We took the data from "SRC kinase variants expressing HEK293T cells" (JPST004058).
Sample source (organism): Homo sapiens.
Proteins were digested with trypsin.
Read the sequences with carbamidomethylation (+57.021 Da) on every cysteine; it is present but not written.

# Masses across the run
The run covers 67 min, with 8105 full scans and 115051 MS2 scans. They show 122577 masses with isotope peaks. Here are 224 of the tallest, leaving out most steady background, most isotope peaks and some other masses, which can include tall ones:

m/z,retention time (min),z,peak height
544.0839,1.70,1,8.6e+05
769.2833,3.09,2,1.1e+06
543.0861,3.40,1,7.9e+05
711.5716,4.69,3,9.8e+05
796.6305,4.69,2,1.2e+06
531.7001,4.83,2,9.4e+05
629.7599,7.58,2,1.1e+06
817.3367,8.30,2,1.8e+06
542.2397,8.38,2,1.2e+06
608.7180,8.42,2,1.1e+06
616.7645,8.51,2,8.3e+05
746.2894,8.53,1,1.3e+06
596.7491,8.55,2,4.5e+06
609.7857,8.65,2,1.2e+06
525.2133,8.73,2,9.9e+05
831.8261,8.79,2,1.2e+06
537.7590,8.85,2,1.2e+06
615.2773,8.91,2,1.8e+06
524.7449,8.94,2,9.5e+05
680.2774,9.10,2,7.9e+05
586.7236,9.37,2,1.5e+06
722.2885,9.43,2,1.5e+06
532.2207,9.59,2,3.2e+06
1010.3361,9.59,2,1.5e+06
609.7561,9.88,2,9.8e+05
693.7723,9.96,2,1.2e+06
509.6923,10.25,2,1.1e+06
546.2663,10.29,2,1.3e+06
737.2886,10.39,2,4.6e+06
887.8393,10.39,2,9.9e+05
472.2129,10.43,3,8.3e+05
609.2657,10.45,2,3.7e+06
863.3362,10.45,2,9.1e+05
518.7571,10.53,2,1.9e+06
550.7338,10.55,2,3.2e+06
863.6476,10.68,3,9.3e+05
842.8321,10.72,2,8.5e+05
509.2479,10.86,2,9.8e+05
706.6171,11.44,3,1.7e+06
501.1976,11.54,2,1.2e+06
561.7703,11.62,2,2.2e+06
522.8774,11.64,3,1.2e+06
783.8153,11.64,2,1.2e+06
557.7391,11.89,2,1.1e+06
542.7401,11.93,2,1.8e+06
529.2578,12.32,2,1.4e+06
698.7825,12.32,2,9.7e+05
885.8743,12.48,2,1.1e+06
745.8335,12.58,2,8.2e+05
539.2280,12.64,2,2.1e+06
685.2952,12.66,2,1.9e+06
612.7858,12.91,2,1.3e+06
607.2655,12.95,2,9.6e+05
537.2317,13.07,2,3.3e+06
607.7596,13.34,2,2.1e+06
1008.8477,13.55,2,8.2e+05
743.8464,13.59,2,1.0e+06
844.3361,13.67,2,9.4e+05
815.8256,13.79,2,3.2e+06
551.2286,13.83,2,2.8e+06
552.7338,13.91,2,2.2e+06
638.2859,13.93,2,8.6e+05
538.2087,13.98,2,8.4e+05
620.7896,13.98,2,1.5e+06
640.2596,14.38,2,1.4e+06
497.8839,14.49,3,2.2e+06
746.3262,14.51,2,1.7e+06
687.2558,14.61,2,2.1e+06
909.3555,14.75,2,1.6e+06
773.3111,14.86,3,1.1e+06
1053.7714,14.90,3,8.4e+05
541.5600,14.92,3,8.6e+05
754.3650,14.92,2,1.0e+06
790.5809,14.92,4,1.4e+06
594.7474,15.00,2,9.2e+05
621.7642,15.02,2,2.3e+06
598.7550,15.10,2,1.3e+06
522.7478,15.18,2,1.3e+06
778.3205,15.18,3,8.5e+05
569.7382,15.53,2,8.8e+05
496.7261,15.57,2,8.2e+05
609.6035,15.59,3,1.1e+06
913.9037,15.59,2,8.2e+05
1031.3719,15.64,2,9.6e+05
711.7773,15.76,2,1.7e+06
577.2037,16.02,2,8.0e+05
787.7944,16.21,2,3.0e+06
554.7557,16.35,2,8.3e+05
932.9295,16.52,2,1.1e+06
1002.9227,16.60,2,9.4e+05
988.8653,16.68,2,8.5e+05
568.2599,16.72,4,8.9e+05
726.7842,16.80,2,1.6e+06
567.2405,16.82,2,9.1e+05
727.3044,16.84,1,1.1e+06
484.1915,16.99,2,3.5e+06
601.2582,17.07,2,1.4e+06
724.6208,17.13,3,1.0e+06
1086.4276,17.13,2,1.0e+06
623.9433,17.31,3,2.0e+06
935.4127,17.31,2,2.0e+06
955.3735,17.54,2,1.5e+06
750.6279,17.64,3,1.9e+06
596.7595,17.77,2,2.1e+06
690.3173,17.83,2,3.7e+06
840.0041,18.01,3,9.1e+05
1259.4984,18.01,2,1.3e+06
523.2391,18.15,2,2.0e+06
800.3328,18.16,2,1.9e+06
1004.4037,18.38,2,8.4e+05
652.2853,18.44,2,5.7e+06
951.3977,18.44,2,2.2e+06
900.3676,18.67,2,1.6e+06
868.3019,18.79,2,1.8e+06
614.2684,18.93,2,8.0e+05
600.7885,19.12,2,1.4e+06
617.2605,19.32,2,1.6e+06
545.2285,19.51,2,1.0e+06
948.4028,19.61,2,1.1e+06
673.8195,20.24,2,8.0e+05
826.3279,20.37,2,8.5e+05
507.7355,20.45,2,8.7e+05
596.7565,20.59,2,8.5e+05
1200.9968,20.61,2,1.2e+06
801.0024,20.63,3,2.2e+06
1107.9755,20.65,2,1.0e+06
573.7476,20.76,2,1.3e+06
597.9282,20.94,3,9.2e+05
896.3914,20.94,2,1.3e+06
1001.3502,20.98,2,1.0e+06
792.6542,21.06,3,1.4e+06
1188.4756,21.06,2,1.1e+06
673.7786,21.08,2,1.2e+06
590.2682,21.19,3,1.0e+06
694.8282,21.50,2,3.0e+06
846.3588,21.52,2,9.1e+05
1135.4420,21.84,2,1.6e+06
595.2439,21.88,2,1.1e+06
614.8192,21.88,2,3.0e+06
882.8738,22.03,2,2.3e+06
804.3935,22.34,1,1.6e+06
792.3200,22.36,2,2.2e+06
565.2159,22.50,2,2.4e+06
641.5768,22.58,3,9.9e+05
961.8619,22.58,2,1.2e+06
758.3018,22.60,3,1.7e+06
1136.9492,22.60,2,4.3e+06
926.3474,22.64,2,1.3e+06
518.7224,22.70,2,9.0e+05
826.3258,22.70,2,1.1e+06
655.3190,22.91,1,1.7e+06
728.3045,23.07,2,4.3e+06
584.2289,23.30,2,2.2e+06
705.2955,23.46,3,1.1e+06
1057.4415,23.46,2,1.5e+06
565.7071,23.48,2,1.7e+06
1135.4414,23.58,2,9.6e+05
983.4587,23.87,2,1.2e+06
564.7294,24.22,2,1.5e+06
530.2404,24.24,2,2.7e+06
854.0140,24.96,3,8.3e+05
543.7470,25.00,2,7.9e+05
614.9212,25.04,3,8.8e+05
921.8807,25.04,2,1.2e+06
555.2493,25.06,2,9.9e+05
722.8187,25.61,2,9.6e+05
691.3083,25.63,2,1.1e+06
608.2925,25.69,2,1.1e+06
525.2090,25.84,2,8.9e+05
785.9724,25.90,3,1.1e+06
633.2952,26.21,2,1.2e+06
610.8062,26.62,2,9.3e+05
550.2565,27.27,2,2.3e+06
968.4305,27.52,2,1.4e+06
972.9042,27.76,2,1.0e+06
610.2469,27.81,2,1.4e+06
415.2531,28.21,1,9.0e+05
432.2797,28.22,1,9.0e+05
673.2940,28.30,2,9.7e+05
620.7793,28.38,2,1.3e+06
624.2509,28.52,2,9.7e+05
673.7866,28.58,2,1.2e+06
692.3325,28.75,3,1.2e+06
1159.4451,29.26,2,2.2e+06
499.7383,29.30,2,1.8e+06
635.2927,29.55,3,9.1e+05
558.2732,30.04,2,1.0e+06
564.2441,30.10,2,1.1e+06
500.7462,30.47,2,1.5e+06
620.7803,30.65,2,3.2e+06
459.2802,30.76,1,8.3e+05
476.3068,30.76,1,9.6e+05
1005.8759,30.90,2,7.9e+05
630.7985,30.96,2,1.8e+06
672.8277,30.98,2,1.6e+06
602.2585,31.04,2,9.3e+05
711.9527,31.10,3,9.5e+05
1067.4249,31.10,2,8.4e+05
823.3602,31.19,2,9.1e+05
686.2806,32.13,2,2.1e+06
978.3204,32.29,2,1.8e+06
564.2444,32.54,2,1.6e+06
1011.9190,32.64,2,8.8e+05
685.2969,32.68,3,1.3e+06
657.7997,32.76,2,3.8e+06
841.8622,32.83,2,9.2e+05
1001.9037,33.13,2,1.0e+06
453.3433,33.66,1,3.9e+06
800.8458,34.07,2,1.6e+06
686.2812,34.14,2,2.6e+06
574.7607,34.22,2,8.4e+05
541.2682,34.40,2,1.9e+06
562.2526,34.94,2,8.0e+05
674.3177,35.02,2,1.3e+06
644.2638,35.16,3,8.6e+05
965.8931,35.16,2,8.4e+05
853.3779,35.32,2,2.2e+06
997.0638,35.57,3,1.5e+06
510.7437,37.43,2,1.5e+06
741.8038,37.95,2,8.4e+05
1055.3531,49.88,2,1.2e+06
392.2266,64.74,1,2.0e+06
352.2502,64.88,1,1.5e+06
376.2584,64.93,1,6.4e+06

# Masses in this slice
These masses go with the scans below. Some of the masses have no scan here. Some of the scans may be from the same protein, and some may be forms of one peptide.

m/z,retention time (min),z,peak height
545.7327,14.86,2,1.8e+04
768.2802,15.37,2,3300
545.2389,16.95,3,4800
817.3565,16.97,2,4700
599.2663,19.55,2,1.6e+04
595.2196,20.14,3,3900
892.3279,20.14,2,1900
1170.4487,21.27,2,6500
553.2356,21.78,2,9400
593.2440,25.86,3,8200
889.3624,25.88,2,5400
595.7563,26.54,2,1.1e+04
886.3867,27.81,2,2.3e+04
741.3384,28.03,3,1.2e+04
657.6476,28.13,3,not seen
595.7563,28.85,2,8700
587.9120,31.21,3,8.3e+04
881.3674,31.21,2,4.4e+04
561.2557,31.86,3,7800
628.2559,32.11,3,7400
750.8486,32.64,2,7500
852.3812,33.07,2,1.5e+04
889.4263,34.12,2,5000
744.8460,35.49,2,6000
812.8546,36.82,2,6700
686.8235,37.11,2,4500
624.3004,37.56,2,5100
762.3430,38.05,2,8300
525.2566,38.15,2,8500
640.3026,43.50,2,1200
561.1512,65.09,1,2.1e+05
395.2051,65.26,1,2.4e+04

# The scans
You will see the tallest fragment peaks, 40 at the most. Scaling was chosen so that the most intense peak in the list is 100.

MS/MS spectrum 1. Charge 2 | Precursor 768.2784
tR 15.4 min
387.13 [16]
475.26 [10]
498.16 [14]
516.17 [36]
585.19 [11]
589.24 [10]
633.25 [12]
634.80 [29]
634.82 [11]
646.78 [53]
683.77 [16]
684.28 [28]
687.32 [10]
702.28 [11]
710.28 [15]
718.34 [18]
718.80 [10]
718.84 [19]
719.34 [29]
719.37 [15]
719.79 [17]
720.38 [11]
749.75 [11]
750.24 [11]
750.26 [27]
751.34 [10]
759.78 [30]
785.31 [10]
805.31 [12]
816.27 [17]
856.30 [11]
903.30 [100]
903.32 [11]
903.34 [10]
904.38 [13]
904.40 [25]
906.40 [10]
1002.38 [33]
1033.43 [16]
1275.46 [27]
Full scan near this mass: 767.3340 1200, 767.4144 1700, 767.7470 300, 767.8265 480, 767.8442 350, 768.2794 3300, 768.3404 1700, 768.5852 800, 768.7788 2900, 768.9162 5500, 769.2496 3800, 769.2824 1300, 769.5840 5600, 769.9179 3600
Assignments:
903.30	y7+
516.17	b5-H2O+
1002.38	y8+
1275.46	y11+
816.27	y6+
1033.43	y9-H3PO4+
387.13	b4-H2O+
904.38	y8-H3PO4+
805.31	y7-H3PO4+
633.25	b6+
702.28	b7-H2O+
589.24	y5-H3PO4+
Proposed sequence: EMGSEVSEDS(+79.97)EEK (0.98)
From: GRIP and coiled-coil domain-containing protein 2 (GCC2, Q8IWJ2)

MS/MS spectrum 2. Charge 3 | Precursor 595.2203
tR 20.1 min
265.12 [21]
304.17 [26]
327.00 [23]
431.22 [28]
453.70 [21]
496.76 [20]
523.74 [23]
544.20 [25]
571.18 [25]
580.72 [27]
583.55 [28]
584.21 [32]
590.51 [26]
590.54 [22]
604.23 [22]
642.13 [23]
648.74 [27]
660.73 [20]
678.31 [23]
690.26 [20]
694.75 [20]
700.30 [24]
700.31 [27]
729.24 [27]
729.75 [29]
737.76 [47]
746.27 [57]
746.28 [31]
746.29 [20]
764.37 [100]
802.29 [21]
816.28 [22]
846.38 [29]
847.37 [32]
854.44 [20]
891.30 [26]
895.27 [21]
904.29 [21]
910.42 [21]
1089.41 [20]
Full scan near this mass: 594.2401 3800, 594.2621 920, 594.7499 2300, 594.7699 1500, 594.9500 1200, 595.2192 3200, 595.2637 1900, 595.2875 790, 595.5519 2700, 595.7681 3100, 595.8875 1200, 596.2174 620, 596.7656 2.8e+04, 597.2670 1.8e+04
Assignments:
746.27	y11++
737.76	y11-NH3++
846.38	y6+
580.72	y8++
802.29	y12-NH3++
265.12	a2+
660.73	y9++
1089.41	y7+
Proposed sequence: YENGCAY(+79.97)FHEEER (0.90)
From: Pyridoxal-dependent decarboxylase domain-containing protein 1 (PDXDC1, Q6P996) (or a close relative)

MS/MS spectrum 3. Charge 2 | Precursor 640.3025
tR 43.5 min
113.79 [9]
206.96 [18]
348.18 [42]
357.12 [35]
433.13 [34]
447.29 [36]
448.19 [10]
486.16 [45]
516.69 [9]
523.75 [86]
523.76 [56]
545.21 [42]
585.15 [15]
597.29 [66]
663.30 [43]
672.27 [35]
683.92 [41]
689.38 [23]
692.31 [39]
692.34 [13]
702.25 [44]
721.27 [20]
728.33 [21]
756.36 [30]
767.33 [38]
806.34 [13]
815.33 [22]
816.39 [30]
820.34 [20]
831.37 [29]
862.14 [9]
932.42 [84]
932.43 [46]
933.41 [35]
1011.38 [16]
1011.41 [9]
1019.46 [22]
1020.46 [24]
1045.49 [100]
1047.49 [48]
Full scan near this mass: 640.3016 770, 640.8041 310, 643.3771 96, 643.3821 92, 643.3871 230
Assignments:
1045.49	y8+
932.42	b7+
702.25	b5-H2O+
348.18	y3+
1020.46	b8+ isotope
689.38	y6+
815.33	b6-H2O+
1019.46	b8+
Proposed sequence: SFLY(+79.97)EIVSNK (0.90)
From: Deoxynucleoside triphosphate triphosphohydrolase SAMHD1 (SAMHD1, Q9Y3Z3)

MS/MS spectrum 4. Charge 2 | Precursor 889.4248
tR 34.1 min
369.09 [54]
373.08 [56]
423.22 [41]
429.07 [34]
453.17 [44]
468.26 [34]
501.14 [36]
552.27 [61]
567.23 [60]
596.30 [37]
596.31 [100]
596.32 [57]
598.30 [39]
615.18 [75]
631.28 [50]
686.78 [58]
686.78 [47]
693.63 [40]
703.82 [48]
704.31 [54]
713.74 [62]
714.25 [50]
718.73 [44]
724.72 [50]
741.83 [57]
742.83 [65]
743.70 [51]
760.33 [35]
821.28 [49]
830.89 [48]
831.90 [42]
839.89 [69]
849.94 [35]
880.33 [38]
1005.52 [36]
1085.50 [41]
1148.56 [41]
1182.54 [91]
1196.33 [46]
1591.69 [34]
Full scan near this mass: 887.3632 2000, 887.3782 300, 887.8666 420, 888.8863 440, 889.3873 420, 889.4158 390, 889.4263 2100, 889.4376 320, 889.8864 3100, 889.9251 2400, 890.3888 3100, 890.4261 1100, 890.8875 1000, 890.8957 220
Assignments:
596.31	b6+
1182.54	y9+
839.89	y14++
552.27	internal PPDIE
741.83	y12++
704.31	y11-H2O++
631.28	y4+
830.89	y14-H2O++
1085.50	y8+
423.22	internal PPDI
501.14	internal EY(+79.97)Q
760.33	y5+
Proposed sequence: VPVGDQPPDIEY(+79.97)QIK (0.90)
From: Dynamin-2 (DNM2, P50570)

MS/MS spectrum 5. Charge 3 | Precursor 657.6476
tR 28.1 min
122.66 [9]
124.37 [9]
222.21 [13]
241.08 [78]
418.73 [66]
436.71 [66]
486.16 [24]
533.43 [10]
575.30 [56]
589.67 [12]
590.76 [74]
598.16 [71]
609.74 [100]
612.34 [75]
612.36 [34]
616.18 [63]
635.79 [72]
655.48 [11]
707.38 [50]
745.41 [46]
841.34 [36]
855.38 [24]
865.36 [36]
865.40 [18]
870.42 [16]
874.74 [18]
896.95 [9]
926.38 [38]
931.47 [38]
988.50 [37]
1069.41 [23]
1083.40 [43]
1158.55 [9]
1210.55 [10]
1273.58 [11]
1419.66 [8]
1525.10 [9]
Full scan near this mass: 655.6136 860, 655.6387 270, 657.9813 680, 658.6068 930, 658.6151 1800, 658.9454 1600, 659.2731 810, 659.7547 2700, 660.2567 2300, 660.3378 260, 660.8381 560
Assignments:
612.34	b5+
575.30	y5+
745.41	y7+
931.47	y9+
988.50	y10+
855.38	b6+
Proposed sequence: VRIDQY(+79.97)QGADAVGLEEK (0.90)
From: Thioredoxin-like protein 1 (TXNL1, O43396)

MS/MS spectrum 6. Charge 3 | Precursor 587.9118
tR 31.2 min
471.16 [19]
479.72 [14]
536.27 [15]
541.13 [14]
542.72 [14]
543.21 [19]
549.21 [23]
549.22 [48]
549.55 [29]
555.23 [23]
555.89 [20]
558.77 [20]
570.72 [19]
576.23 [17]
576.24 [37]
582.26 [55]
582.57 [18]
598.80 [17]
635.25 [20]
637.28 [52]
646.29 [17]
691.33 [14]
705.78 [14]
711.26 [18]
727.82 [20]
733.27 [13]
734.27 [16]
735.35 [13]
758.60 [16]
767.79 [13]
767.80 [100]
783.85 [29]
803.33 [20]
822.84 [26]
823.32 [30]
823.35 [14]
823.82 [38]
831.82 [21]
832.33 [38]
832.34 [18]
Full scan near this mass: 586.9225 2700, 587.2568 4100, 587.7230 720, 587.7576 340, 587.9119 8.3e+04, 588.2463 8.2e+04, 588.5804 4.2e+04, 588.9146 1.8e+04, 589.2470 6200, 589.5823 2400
Assignments:
767.80	y11++
637.28	y10-H2O++
549.22	b9-NH3++
832.33	y12++ isotope
823.82	y12-NH3++ isotope
823.32	y12-NH3++
822.84	y12-H2O++
831.82	y12++
471.16	b3+
646.29	y10++
479.72	y7++
Proposed sequence: VQY(+79.97)EGFRPGMY(+79.97)VR (0.90)
From: Ribosome biogenesis protein BMS1 homolog (BMS1, Q14692)

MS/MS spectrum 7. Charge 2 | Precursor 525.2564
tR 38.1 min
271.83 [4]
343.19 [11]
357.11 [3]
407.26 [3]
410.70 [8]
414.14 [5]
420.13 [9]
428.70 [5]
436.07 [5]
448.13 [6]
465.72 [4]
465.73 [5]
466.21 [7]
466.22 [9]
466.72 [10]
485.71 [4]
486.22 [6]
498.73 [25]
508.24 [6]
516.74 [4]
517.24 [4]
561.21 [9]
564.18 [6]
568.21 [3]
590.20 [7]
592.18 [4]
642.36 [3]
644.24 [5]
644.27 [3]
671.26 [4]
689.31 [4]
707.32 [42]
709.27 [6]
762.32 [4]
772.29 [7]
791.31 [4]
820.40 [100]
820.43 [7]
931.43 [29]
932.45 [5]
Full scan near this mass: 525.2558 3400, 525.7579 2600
Assignments:
820.40	y6+
707.32	y5+
931.43	y7-NH3+
343.19	b3+
466.22	y7-NH3++
561.21	internal LY(+79.97)GF
410.70	y6++
448.13	internal Y(+79.97)GF
414.14	internal LY(+79.97)G
517.24	precursor-NH3++ isotope
516.74	precursor-NH3++
568.21	b4-H2O+
407.26	y3+
Proposed sequence: TQLY(+79.97)GFLK (0.90)
From: GRIP and coiled-coil domain-containing protein 2 (GCC2, Q8IWJ2)

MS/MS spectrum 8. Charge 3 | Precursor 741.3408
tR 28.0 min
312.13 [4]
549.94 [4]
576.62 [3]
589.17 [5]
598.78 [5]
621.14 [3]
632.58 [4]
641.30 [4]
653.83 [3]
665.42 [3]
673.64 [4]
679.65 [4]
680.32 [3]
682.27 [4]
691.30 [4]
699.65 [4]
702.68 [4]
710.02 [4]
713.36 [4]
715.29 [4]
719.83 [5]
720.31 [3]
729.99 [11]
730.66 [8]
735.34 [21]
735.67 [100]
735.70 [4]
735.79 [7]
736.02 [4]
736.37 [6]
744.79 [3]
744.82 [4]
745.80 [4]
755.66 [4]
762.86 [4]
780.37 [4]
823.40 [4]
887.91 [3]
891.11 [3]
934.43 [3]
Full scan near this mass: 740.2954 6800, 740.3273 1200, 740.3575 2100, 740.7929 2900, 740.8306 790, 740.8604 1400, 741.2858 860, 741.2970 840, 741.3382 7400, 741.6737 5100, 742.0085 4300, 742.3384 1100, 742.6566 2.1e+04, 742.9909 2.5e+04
Assignments:
735.67	precursor-NH3+++
735.34	precursor-H2O+++
823.40	y14++
679.65	y17+++
641.30	y16+++
713.36	y12-H2O++
887.91	y15++
653.83	y11++
Proposed sequence: QGDFESDHSGY(+79.97)VRPVPVPR (0.55)
From: Structural maintenance of chromosomes flexible hinge domain-containing protein 1 (SMCHD1, A6NHR9), if the peptide is right

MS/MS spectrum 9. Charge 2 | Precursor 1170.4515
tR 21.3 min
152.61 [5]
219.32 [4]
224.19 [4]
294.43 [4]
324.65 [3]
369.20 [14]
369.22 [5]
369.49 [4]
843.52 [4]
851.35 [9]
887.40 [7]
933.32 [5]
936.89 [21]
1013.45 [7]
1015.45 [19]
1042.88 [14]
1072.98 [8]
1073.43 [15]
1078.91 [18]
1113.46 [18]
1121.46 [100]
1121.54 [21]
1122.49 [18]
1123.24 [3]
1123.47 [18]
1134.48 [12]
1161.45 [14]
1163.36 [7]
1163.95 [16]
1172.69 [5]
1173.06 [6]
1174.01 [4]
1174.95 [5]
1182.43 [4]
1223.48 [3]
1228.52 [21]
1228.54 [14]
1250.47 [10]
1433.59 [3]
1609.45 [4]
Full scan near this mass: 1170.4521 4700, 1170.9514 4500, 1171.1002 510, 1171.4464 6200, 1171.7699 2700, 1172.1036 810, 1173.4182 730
Assignments:
1121.46	precursor-H3PO4++
1161.45	precursor-H2O++
1042.88	y22++
369.20	y3+
1250.47	y12+
Proposed sequence: (+42.01)-AAADGGGPGGAS(+79.97)VGT(+79.97)EEDGGGVGHR (0.60)
From: Structural maintenance of chromosomes flexible hinge domain-containing protein 1 (SMCHD1, A6NHR9), if the peptide is right

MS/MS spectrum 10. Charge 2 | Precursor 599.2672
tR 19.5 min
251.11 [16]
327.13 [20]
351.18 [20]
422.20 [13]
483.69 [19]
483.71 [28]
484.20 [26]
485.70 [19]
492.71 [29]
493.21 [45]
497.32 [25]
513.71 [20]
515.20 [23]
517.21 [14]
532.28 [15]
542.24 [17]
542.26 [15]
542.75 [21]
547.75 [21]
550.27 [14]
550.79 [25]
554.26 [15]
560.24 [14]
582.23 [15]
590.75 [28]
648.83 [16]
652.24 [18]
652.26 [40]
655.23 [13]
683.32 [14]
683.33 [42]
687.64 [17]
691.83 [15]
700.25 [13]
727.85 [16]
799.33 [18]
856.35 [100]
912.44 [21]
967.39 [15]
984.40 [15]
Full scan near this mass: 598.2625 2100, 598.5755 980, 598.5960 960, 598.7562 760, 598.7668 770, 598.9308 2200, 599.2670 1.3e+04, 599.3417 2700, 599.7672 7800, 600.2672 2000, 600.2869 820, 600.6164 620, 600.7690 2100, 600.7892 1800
Assignments:
856.35	y6+
683.33	b6+
652.26	y4+
492.71	y7++
590.75	precursor-NH3++
484.20	y7-NH3++
515.20	y3+
799.33	y5+
542.24	y8++
967.39	y7-NH3+
984.40	y7+
550.27	precursor-H3PO4++
Proposed sequence: NVQGFHPY(+79.97)R (0.99)
From: DAZ-associated protein 1 (DAZAP1, Q96EP5)

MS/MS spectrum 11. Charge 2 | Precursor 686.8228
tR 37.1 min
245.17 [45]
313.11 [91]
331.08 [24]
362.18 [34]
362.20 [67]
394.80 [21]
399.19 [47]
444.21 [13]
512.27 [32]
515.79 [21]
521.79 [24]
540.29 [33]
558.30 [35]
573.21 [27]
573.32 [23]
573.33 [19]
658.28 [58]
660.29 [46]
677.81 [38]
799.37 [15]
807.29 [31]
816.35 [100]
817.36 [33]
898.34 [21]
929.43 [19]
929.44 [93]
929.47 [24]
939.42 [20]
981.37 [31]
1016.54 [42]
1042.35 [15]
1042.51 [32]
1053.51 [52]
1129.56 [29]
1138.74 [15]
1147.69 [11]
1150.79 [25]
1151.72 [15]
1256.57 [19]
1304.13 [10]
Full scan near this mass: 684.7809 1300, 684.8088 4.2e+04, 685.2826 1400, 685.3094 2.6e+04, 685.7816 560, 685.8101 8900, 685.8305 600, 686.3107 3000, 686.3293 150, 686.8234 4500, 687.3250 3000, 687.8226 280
Assignments:
816.35	y6+
929.44	y7+
313.11	b3-H2O+
677.81	precursor-H2O++
1042.51	y8+
1129.56	y9+
573.33	y5+
444.21	b4+
Proposed sequence: ENSLLY(+79.97)SEIPK (0.99)
From: Dipeptidyl peptidase 9 (DPP9, Q86TI2)

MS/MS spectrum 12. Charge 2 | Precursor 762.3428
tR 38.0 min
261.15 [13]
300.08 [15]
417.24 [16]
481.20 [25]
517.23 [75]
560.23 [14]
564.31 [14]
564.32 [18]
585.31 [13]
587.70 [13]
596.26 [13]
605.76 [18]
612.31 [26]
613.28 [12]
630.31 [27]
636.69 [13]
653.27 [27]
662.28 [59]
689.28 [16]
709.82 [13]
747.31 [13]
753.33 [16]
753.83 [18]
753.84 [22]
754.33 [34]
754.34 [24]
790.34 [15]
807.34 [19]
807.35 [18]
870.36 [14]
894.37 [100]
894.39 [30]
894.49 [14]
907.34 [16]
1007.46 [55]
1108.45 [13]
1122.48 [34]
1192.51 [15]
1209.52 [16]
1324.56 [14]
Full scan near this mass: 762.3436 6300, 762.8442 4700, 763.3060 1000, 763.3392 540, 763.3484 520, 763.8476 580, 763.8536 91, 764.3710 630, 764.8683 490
Assignments:
894.37	y8+
517.23	b5+
662.28	y12++
1007.46	y9+
1122.48	y10+
630.31	b6+
653.27	y12-H2O++
612.31	b6-H2O+
754.34	precursor-H2O++ 2nd isotope
753.84	precursor-H2O++ isotope
807.34	y7+
753.83	precursor-NH3++
417.24	y5+
753.33	precursor-H2O++
1209.52	y11+
1192.51	y11-NH3+
564.31	y6+
596.26	y11-H2O++
261.15	y3+
709.82	y13-H2O++
613.28	b6-NH3+
Proposed sequence: SLNSDISY(+79.97)FGVGGK (0.99)
From: Structural maintenance of chromosomes flexible hinge domain-containing protein 1 (SMCHD1, A6NHR9)

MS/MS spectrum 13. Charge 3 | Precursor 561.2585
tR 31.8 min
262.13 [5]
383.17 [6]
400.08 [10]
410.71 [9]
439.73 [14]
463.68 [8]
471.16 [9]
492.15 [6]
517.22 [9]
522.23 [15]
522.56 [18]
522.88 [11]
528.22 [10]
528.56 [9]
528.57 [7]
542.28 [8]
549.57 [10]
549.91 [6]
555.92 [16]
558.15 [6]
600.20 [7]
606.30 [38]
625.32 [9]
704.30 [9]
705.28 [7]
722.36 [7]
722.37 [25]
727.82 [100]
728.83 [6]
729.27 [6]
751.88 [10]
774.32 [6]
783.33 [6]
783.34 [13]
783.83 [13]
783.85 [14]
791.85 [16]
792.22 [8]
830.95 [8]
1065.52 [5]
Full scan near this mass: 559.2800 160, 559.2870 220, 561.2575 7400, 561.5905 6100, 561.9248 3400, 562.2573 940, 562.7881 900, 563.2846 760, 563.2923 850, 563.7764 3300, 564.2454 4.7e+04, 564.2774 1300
Compared with scan 6, this peptide measures about 79.96 Da lighter. Recurring here: scan 6's b3+. Shifted by that mass, divided by the ion's charge: scan 6's y7++ to 439.73, y10++ to 606.30, y11++ to 727.82, y12++ to 791.85.
Assignments:
727.82	y11++
606.30	y10++
791.85	y12++
439.73	y7++
783.34	y12-NH3++
471.16	b3+
625.32	y5+
600.20	b4+
722.36	y6+
1065.52	y9-NH3+
Proposed sequence: VQY(+79.97)EGFRPGMYVR (0.99)
From: Ribosome biogenesis protein BMS1 homolog (BMS1, Q14692)

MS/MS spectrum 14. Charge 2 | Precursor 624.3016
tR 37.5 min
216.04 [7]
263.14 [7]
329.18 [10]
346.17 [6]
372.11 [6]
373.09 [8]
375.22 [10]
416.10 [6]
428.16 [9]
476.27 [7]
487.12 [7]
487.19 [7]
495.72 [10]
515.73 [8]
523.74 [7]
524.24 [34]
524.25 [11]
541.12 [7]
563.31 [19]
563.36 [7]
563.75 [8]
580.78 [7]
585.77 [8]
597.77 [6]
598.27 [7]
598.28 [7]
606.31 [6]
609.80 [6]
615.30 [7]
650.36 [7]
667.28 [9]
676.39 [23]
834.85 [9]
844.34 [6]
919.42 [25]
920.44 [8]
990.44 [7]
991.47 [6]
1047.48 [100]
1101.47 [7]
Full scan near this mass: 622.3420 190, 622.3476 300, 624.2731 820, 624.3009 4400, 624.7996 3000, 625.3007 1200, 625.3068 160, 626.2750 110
Assignments:
1047.48	y9+
524.24	y9++
919.42	y7+
676.39	y6+
563.31	y5+
375.22	y3+
495.72	y8++
329.18	b4+
428.16	internal AY(+79.97)I
667.28	b6-H2O+
515.73	y9-NH3++
476.27	y4+
615.30	precursor-H2O++
216.04	immonium Y(ph)
580.78	y10++
990.44	y8+
1101.47	b10+
Proposed sequence: SLGAY(+79.97)ISTLDK (0.99)
From: Pyridoxal-dependent decarboxylase domain-containing protein 1 (PDXDC1, Q6P996)

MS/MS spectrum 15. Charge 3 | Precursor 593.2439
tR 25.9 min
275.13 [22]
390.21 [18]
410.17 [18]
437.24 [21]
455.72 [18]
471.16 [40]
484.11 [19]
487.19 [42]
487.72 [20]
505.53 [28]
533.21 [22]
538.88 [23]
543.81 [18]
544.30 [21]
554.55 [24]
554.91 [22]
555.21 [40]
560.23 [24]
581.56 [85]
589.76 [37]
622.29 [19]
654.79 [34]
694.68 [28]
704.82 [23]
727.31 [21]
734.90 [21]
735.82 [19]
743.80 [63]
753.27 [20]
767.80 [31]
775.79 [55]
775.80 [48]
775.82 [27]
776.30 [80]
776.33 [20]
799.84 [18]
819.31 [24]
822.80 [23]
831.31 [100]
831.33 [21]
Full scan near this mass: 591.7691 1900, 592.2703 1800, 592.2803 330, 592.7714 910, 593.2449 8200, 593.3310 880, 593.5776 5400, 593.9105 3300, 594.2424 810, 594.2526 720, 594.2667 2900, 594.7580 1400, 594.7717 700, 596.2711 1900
Relative to scan 6, this peptide measures about 16.00 Da heavier. Recurring here: that scan's b3+. Shifted by that mass, divided by the ion's charge: scan 6's y7++ to 487.72, y11++ to 775.80.
Assignments:
831.31	y12-NH3++
776.30	y11++ isotope
743.80	y11-CH4SO++
775.80	y11++
471.16	b3+
589.76	y9++
487.72	y7++
455.72	y7-CH4SO++
Proposed sequence: VQY(+79.97)EGFRPGM(+15.99)Y(+79.97)VR (0.90)
From: Ribosome biogenesis protein BMS1 homolog (BMS1, Q14692)

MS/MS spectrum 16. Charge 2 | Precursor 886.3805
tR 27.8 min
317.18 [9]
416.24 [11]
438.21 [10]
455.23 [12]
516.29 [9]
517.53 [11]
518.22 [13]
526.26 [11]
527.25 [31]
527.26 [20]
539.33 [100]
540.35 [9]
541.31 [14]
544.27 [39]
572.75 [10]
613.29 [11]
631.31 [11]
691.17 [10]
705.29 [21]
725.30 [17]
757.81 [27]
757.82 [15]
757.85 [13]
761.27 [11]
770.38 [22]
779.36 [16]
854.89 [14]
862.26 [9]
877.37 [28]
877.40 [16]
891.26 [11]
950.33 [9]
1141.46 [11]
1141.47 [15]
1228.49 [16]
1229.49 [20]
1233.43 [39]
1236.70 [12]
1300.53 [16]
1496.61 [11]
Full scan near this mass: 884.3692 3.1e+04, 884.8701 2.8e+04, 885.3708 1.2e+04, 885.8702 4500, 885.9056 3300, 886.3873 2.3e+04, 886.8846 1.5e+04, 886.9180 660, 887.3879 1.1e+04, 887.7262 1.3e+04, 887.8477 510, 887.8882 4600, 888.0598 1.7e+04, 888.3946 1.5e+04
Assignments:
539.33	y5+
1233.43	b11+
544.27	b6+
527.25	b6-NH3+
877.37	precursor-H2O++
757.81	y13++
705.29	y12-H2O++
1229.49	y10+ isotope
1228.49	y10+
455.23	b5-H2O+
613.29	b7-H2O+
1496.61	y13-H2O+
631.31	b7+
526.26	b6-H2O+
1141.46	y9+
Proposed sequence: SGISQASEY(+79.97)DDPPGLR (0.85)
From: CCR4-NOT transcription complex subunit 1 (CNOT1, A5YKK6)

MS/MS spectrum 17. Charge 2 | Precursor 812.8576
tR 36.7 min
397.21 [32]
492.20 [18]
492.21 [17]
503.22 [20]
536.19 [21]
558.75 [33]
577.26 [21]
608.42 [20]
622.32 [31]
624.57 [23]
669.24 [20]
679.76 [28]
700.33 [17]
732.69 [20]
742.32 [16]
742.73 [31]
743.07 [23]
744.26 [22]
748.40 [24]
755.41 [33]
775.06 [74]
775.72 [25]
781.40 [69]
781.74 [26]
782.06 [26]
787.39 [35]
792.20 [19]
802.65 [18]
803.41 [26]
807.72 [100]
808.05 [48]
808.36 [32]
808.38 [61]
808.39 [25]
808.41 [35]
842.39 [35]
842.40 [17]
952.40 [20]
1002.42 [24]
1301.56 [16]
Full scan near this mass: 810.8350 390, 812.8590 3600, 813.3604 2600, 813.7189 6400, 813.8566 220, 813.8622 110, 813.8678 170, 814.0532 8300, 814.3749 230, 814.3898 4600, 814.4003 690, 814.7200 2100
Assignments:
842.39	y6+
1002.42	y7+
492.21	b5-H2O+
1301.56	y10+
Proposed sequence: EPPGELCPDVLY(+79.97)R (0.90)
From: Protein misato homolog 1 (MSTO1, Q9BUK6)

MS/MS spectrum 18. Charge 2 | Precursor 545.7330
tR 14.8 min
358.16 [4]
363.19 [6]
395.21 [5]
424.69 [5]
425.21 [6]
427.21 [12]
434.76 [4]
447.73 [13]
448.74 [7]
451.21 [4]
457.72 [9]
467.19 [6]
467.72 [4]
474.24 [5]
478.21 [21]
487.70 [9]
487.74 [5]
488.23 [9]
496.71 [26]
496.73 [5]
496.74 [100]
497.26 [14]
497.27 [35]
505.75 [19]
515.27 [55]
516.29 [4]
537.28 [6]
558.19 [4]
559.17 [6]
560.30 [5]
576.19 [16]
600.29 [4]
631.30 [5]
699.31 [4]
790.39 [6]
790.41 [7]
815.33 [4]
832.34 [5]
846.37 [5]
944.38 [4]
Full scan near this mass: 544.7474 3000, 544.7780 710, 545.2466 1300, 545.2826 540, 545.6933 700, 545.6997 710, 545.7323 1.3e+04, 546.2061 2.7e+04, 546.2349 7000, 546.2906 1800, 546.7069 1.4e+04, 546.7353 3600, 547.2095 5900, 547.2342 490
Assignments:
496.74	precursor-H3PO4++
515.27	y4+
478.21	b4-H3PO4+
576.19	b4+
559.17	b4-NH3+
363.19	b3-H3PO4+
699.31	y6-H3PO4+
558.19	b4-H2O+
Proposed sequence: RHS(+79.97)DPWGR (0.90)
From: PHD finger protein 3 (PHF3, Q92576)

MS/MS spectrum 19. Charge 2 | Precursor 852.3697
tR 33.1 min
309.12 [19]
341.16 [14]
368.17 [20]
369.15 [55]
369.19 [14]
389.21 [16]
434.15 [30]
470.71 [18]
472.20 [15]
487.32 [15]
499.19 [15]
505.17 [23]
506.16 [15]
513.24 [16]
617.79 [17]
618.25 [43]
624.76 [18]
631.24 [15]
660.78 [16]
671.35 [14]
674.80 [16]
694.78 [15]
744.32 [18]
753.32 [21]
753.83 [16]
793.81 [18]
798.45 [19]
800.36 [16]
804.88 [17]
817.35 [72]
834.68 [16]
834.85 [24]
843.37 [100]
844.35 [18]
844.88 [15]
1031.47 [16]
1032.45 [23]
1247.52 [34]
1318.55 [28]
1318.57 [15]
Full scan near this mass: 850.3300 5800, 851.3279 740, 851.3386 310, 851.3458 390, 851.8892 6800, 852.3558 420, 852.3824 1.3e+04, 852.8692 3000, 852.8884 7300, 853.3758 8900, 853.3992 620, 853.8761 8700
Assignments:
843.37	precursor-H2O++
817.35	y6+
369.15	b3-NH3+
618.25	y4+
1247.52	y10+
1318.55	y11+
505.17	y3+
368.17	b3-H2O+
744.32	y12-NH3++
Proposed sequence: QAWATDDVAQIY(+79.97)DK (0.90)
From: CCR4-NOT transcription complex subunit 1 (CNOT1, A5YKK6)

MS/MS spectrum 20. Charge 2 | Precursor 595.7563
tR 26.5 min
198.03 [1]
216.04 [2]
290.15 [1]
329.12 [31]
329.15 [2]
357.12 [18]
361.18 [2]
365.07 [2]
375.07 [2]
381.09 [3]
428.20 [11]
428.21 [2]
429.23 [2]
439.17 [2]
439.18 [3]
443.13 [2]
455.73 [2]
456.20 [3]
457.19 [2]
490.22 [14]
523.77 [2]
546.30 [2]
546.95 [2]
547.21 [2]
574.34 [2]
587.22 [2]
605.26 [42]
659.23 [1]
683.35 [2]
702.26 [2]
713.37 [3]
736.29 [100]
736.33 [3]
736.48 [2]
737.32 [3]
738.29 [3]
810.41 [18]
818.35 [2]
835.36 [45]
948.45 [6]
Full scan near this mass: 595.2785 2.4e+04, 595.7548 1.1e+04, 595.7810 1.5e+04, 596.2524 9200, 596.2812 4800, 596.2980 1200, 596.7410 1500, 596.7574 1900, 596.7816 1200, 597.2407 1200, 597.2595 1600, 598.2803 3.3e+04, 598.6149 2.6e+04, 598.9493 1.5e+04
Assignments:
810.41	y6+
381.09	b2+
738.29	b5+
713.37	y5+
216.04	a1+
290.15	y2+
Proposed sequence: Y(+79.97)HPFLYDR (0.90)
From: Structural maintenance of chromosomes flexible hinge domain-containing protein 1 (SMCHD1, A6NHR9)

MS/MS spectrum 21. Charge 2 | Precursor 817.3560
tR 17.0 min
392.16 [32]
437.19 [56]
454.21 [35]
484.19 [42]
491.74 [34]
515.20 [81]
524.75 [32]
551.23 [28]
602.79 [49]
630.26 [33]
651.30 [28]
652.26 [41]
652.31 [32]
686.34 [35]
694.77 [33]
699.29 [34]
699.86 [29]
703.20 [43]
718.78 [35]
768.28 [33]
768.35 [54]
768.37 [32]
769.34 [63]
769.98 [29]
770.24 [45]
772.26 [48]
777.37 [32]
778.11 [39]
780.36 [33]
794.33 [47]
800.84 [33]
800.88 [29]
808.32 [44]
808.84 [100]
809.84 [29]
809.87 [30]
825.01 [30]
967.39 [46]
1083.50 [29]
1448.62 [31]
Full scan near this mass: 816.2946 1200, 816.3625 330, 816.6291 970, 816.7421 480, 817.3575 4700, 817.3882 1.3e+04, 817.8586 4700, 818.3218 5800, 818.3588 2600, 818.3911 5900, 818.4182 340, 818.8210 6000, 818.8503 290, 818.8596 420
Assignments:
808.84	precursor-NH3++
515.20	y3+
437.19	b4+
967.39	y7-NH3+
484.19	y7-NH3++
652.26	y4+
768.37	precursor-H3PO4++
1448.62	y11+
1083.50	y8+
551.23	b5+
Proposed sequence: GQNHNVQGFHPY(+79.97)R (0.90)
From: DAZ-associated protein 1 (DAZAP1, Q96EP5)

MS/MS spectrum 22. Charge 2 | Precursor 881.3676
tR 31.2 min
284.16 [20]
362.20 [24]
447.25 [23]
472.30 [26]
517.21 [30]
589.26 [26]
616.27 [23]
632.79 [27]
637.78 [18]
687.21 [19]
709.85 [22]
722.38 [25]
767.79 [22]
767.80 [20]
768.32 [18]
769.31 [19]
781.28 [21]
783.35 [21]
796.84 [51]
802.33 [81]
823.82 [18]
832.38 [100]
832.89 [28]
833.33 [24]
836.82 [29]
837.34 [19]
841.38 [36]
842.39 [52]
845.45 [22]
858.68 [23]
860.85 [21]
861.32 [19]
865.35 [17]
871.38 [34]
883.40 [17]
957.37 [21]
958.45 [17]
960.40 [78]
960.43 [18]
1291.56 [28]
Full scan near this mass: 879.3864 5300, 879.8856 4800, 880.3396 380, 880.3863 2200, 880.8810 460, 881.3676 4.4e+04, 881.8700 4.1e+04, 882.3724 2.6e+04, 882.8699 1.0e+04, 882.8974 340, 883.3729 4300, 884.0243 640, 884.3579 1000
Assignments:
832.38	precursor-H3PO4++
802.33	y6+
960.40	b7+
517.21	y3+
1291.56	y10+
767.80	y11++
Proposed sequence: VQY(+79.97)EGFRPGMY(+79.97)VR (0.90)
From: Ribosome biogenesis protein BMS1 homolog (BMS1, Q14692)

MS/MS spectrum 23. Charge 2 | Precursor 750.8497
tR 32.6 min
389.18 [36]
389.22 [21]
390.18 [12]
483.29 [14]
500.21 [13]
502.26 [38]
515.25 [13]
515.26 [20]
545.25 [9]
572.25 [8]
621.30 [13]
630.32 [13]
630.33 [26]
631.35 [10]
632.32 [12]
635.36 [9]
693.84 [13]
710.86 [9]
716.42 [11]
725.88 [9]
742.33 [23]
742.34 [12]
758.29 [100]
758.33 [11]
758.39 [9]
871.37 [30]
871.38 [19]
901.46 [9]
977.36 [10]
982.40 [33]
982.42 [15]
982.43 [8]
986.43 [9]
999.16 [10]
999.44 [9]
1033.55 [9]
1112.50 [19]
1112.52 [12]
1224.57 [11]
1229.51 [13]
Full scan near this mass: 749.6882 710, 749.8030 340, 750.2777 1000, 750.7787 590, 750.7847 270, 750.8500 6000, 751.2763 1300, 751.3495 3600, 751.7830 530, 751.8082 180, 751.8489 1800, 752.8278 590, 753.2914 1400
Assignments:
758.29	y5+
502.26	b4+
389.18	b3+
982.40	y7-NH3+
871.37	y6+
630.33	b5+
515.26	y4+
483.29	internal QLQI
500.21	y7++
1112.52	y8+
742.34	precursor-NH3++
986.43	b7+
999.44	y7+
Proposed sequence: PYQLQIY(+79.97)PNER (0.99)
From: Dipeptidyl peptidase 9 (DPP9, Q86TI2)

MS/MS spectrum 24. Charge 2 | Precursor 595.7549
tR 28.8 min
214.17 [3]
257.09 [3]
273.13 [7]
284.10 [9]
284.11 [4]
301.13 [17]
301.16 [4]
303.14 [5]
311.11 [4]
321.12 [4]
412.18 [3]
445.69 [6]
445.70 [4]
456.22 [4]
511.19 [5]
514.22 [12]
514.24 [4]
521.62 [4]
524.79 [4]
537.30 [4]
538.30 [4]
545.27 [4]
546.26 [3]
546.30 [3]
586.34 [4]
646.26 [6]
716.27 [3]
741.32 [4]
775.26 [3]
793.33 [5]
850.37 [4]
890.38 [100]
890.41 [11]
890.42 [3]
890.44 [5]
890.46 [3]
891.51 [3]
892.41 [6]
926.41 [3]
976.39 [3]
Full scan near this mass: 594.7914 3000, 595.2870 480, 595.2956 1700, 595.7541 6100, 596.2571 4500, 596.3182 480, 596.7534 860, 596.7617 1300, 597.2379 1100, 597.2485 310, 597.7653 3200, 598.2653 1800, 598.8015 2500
Assignments:
890.38	y6+
301.13	b2+
514.22	y7++
273.13	b4++
445.69	y6++
646.26	y4+
793.33	y5+
716.27	internal PFLY(+79.97)D
Proposed sequence: YHPFLY(+79.97)DR (0.98)
From: Structural maintenance of chromosomes flexible hinge domain-containing protein 1 (SMCHD1, A6NHR9)

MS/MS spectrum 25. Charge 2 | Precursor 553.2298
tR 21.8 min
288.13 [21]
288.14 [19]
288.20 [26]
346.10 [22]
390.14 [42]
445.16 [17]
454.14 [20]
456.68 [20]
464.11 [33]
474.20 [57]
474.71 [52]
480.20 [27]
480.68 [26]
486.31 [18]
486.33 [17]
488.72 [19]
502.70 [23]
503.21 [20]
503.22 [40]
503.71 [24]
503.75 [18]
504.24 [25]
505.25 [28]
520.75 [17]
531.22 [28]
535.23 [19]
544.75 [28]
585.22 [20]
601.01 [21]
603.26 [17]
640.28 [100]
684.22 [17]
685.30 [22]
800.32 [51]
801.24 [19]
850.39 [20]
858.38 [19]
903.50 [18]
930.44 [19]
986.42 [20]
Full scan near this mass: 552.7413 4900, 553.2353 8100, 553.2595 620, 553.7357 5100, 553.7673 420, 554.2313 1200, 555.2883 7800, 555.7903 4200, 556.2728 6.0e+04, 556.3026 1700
Assignments:
640.28	y4+
474.20	y6++
800.32	y5+
390.14	y2+
503.22	y3+
504.24	precursor-H3PO4++
502.70	y7++
288.13	b3-H2O+
585.22	b5-H2O+
Proposed sequence: TGFCHLY(+79.97)K (0.99)
From: Dipeptidyl peptidase 9 (DPP9, Q86TI2)

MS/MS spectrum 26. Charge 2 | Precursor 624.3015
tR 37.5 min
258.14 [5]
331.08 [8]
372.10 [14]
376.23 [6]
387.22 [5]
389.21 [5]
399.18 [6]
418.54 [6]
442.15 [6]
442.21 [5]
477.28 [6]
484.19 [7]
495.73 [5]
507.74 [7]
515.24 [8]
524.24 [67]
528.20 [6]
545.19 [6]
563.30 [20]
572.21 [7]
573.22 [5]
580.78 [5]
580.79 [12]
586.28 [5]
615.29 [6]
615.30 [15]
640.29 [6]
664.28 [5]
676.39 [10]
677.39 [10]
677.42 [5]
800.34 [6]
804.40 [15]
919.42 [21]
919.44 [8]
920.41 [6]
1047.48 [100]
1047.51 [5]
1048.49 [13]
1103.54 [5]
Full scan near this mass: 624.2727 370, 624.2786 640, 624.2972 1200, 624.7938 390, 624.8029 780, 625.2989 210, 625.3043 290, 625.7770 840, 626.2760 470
The same precursor as scan 14 and at about the same time. The peaks in common include that scan's y5+, y6+, y7+, y8++, y9+, y9++ and y10++.
Assignments:
1047.48	y9+
524.24	y9++
919.42	y7+
563.30	y5+
615.30	precursor-H2O++
372.10	internal GAY(+79.97)
676.39	y6+
515.24	y9-H2O++
572.21	b5+
495.73	y8++
580.78	y10++
Proposed sequence: SLGAY(+79.97)ISTLDK (0.99)
From: Pyridoxal-dependent decarboxylase domain-containing protein 1 (PDXDC1, Q6P996)

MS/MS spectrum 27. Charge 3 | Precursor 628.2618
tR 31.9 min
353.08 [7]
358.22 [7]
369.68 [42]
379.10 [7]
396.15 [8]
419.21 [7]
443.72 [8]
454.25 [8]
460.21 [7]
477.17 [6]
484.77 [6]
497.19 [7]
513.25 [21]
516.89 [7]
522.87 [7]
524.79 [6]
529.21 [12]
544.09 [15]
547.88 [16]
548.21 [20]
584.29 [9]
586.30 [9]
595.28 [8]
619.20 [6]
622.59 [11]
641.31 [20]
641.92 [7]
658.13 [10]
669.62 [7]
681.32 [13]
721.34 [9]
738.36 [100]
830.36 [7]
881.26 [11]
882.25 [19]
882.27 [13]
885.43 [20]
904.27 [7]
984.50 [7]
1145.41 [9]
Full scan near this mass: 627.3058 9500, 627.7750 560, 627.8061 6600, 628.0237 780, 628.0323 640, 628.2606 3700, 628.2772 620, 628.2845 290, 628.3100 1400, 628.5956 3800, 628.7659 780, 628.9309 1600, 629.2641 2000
Assignments:
738.36	y7+
369.68	y7++
513.25	y4+
641.31	y6+
885.43	y8+
548.21	y14+++ isotope
882.25	b7-NH3+
547.88	y14+++
544.09	internal GY(+79.97)Y(+79.97)
622.59	precursor-NH3+++
881.26	b7-H2O+
1145.41	b9+
721.34	y7-NH3+
584.29	y5+
984.50	y9+
Proposed sequence: QLGGGY(+79.97)Y(+79.97)VFPGASHNR (0.90)
From: Deoxynucleoside triphosphate triphosphohydrolase SAMHD1 (SAMHD1, Q9Y3Z3)

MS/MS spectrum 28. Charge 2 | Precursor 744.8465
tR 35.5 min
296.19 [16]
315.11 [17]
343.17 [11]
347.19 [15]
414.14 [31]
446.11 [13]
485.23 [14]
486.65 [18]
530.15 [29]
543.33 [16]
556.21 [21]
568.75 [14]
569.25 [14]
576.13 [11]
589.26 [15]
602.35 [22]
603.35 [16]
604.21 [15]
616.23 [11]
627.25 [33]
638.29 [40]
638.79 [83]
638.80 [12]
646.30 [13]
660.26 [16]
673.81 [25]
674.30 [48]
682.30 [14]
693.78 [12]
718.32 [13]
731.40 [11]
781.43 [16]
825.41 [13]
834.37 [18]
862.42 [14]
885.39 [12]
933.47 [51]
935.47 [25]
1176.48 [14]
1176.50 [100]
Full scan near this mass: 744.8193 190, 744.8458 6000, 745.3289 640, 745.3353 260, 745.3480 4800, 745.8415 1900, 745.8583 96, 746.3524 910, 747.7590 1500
Assignments:
1176.50	y9+
933.47	y8+
638.29	y10++
627.25	b6+
673.81	y11++
602.35	y5+
556.21	b5+
862.42	y7+
731.40	y6+
Proposed sequence: AAAVY(+79.97)AMEINVEK (0.99)
From: Isoform 6 of PALM2-AKAP2 fusion protein (PALM2AKAP2, Q9Y2D5-8)

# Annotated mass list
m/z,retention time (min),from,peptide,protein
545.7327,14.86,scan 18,RHS(+79.97)DPWGR,PHF3
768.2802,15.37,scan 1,EMGSEVSEDS(+79.97)EEK,GCC2
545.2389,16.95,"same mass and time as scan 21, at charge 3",GQNHNVQGFHPY(+79.97)R,DAZAP1
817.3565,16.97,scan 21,GQNHNVQGFHPY(+79.97)R,DAZAP1
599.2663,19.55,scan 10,NVQGFHPY(+79.97)R,DAZAP1
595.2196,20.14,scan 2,YENGCAY(+79.97)FHEEER,PDXDC1 (or a close relative)
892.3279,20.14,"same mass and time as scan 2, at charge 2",YENGCAY(+79.97)FHEEER,PDXDC1 (or a close relative)
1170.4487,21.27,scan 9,(+42.01)-AAADGGGPGGAS(+79.97)VGT(+79.97)EEDGGGVGHR (uncertain),"SMCHD1, if the peptide is right"
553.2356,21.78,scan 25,TGFCHLY(+79.97)K,DPP9
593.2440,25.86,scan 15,VQY(+79.97)EGFRPGM(+15.99)Y(+79.97)VR,BMS1
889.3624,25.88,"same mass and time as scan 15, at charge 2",VQY(+79.97)EGFRPGM(+15.99)Y(+79.97)VR,BMS1
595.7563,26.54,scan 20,Y(+79.97)HPFLYDR,SMCHD1
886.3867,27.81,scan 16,SGISQASEY(+79.97)DDPPGLR,CNOT1
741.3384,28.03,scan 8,QGDFESDHSGY(+79.97)VRPVPVPR (uncertain),"SMCHD1, if the peptide is right"
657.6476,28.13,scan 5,VRIDQY(+79.97)QGADAVGLEEK,TXNL1
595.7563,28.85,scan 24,YHPFLY(+79.97)DR,SMCHD1
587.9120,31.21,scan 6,VQY(+79.97)EGFRPGMY(+79.97)VR,BMS1
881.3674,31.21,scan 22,VQY(+79.97)EGFRPGMY(+79.97)VR,BMS1
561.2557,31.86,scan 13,VQY(+79.97)EGFRPGMYVR,BMS1
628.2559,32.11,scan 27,QLGGGY(+79.97)Y(+79.97)VFPGASHNR,SAMHD1
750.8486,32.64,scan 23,PYQLQIY(+79.97)PNER,DPP9
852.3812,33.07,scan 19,QAWATDDVAQIY(+79.97)DK,CNOT1
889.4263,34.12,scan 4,VPVGDQPPDIEY(+79.97)QIK,DNM2
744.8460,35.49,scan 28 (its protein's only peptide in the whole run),AAAVY(+79.97)AMEINVEK,PALM2AKAP2 (rests on one peptide)
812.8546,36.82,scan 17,EPPGELCPDVLY(+79.97)R,MSTO1
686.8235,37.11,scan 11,ENSLLY(+79.97)SEIPK,DPP9
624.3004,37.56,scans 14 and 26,SLGAY(+79.97)ISTLDK,PDXDC1
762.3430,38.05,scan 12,SLNSDISY(+79.97)FGVGGK,SMCHD1
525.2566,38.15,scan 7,TQLY(+79.97)GFLK,GCC2
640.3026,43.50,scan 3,SFLY(+79.97)EIVSNK,SAMHD1
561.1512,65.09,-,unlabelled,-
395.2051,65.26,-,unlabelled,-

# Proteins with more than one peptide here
- Scans 1 and 7: 2 peptides of GRIP and coiled-coil domain-containing protein 2 (GCC2, Q8IWJ2). These scans cover residues 757-777 of its 1684 residues.
- Scans 2, 14 and 26: 2 peptides of Pyridoxal-dependent decarboxylase domain-containing protein 1 (PDXDC1, Q6P996). These scans cover residues 97-107 and 131-143 of its 788 residues. 1 of the peptides could also come from a close relative.
- Scans 3 and 27: 2 peptides of Deoxynucleoside triphosphate triphosphohydrolase SAMHD1 (SAMHD1, Q9Y3Z3). These scans cover residues 149-164 and 295-304 of its 626 residues.
- Scans 10 and 21: 2 peptides of DAZ-associated protein 1 (DAZAP1, Q96EP5). These scans cover residues 394-406 of its 407 residues.
- Scans 11, 23 and 25: 3 peptides of Dipeptidyl peptidase 9 (DPP9, Q86TI2). These scans cover residues 83-93, 449-456 and 829-839 of its 863 residues.
- Scans 12, 20 and 24: 2 peptides of Structural maintenance of chromosomes flexible hinge domain-containing protein 1 (SMCHD1, A6NHR9). These scans cover residues 227-240 and 429-436 of its 2005 residues. Scans 8 and 9 may belong here too.
- Scans 16 and 19: 2 peptides of CCR4-NOT transcription complex subunit 1 (CNOT1, A5YKK6). These scans cover residues 1601-1614 and 1834-1849 of its 2376 residues.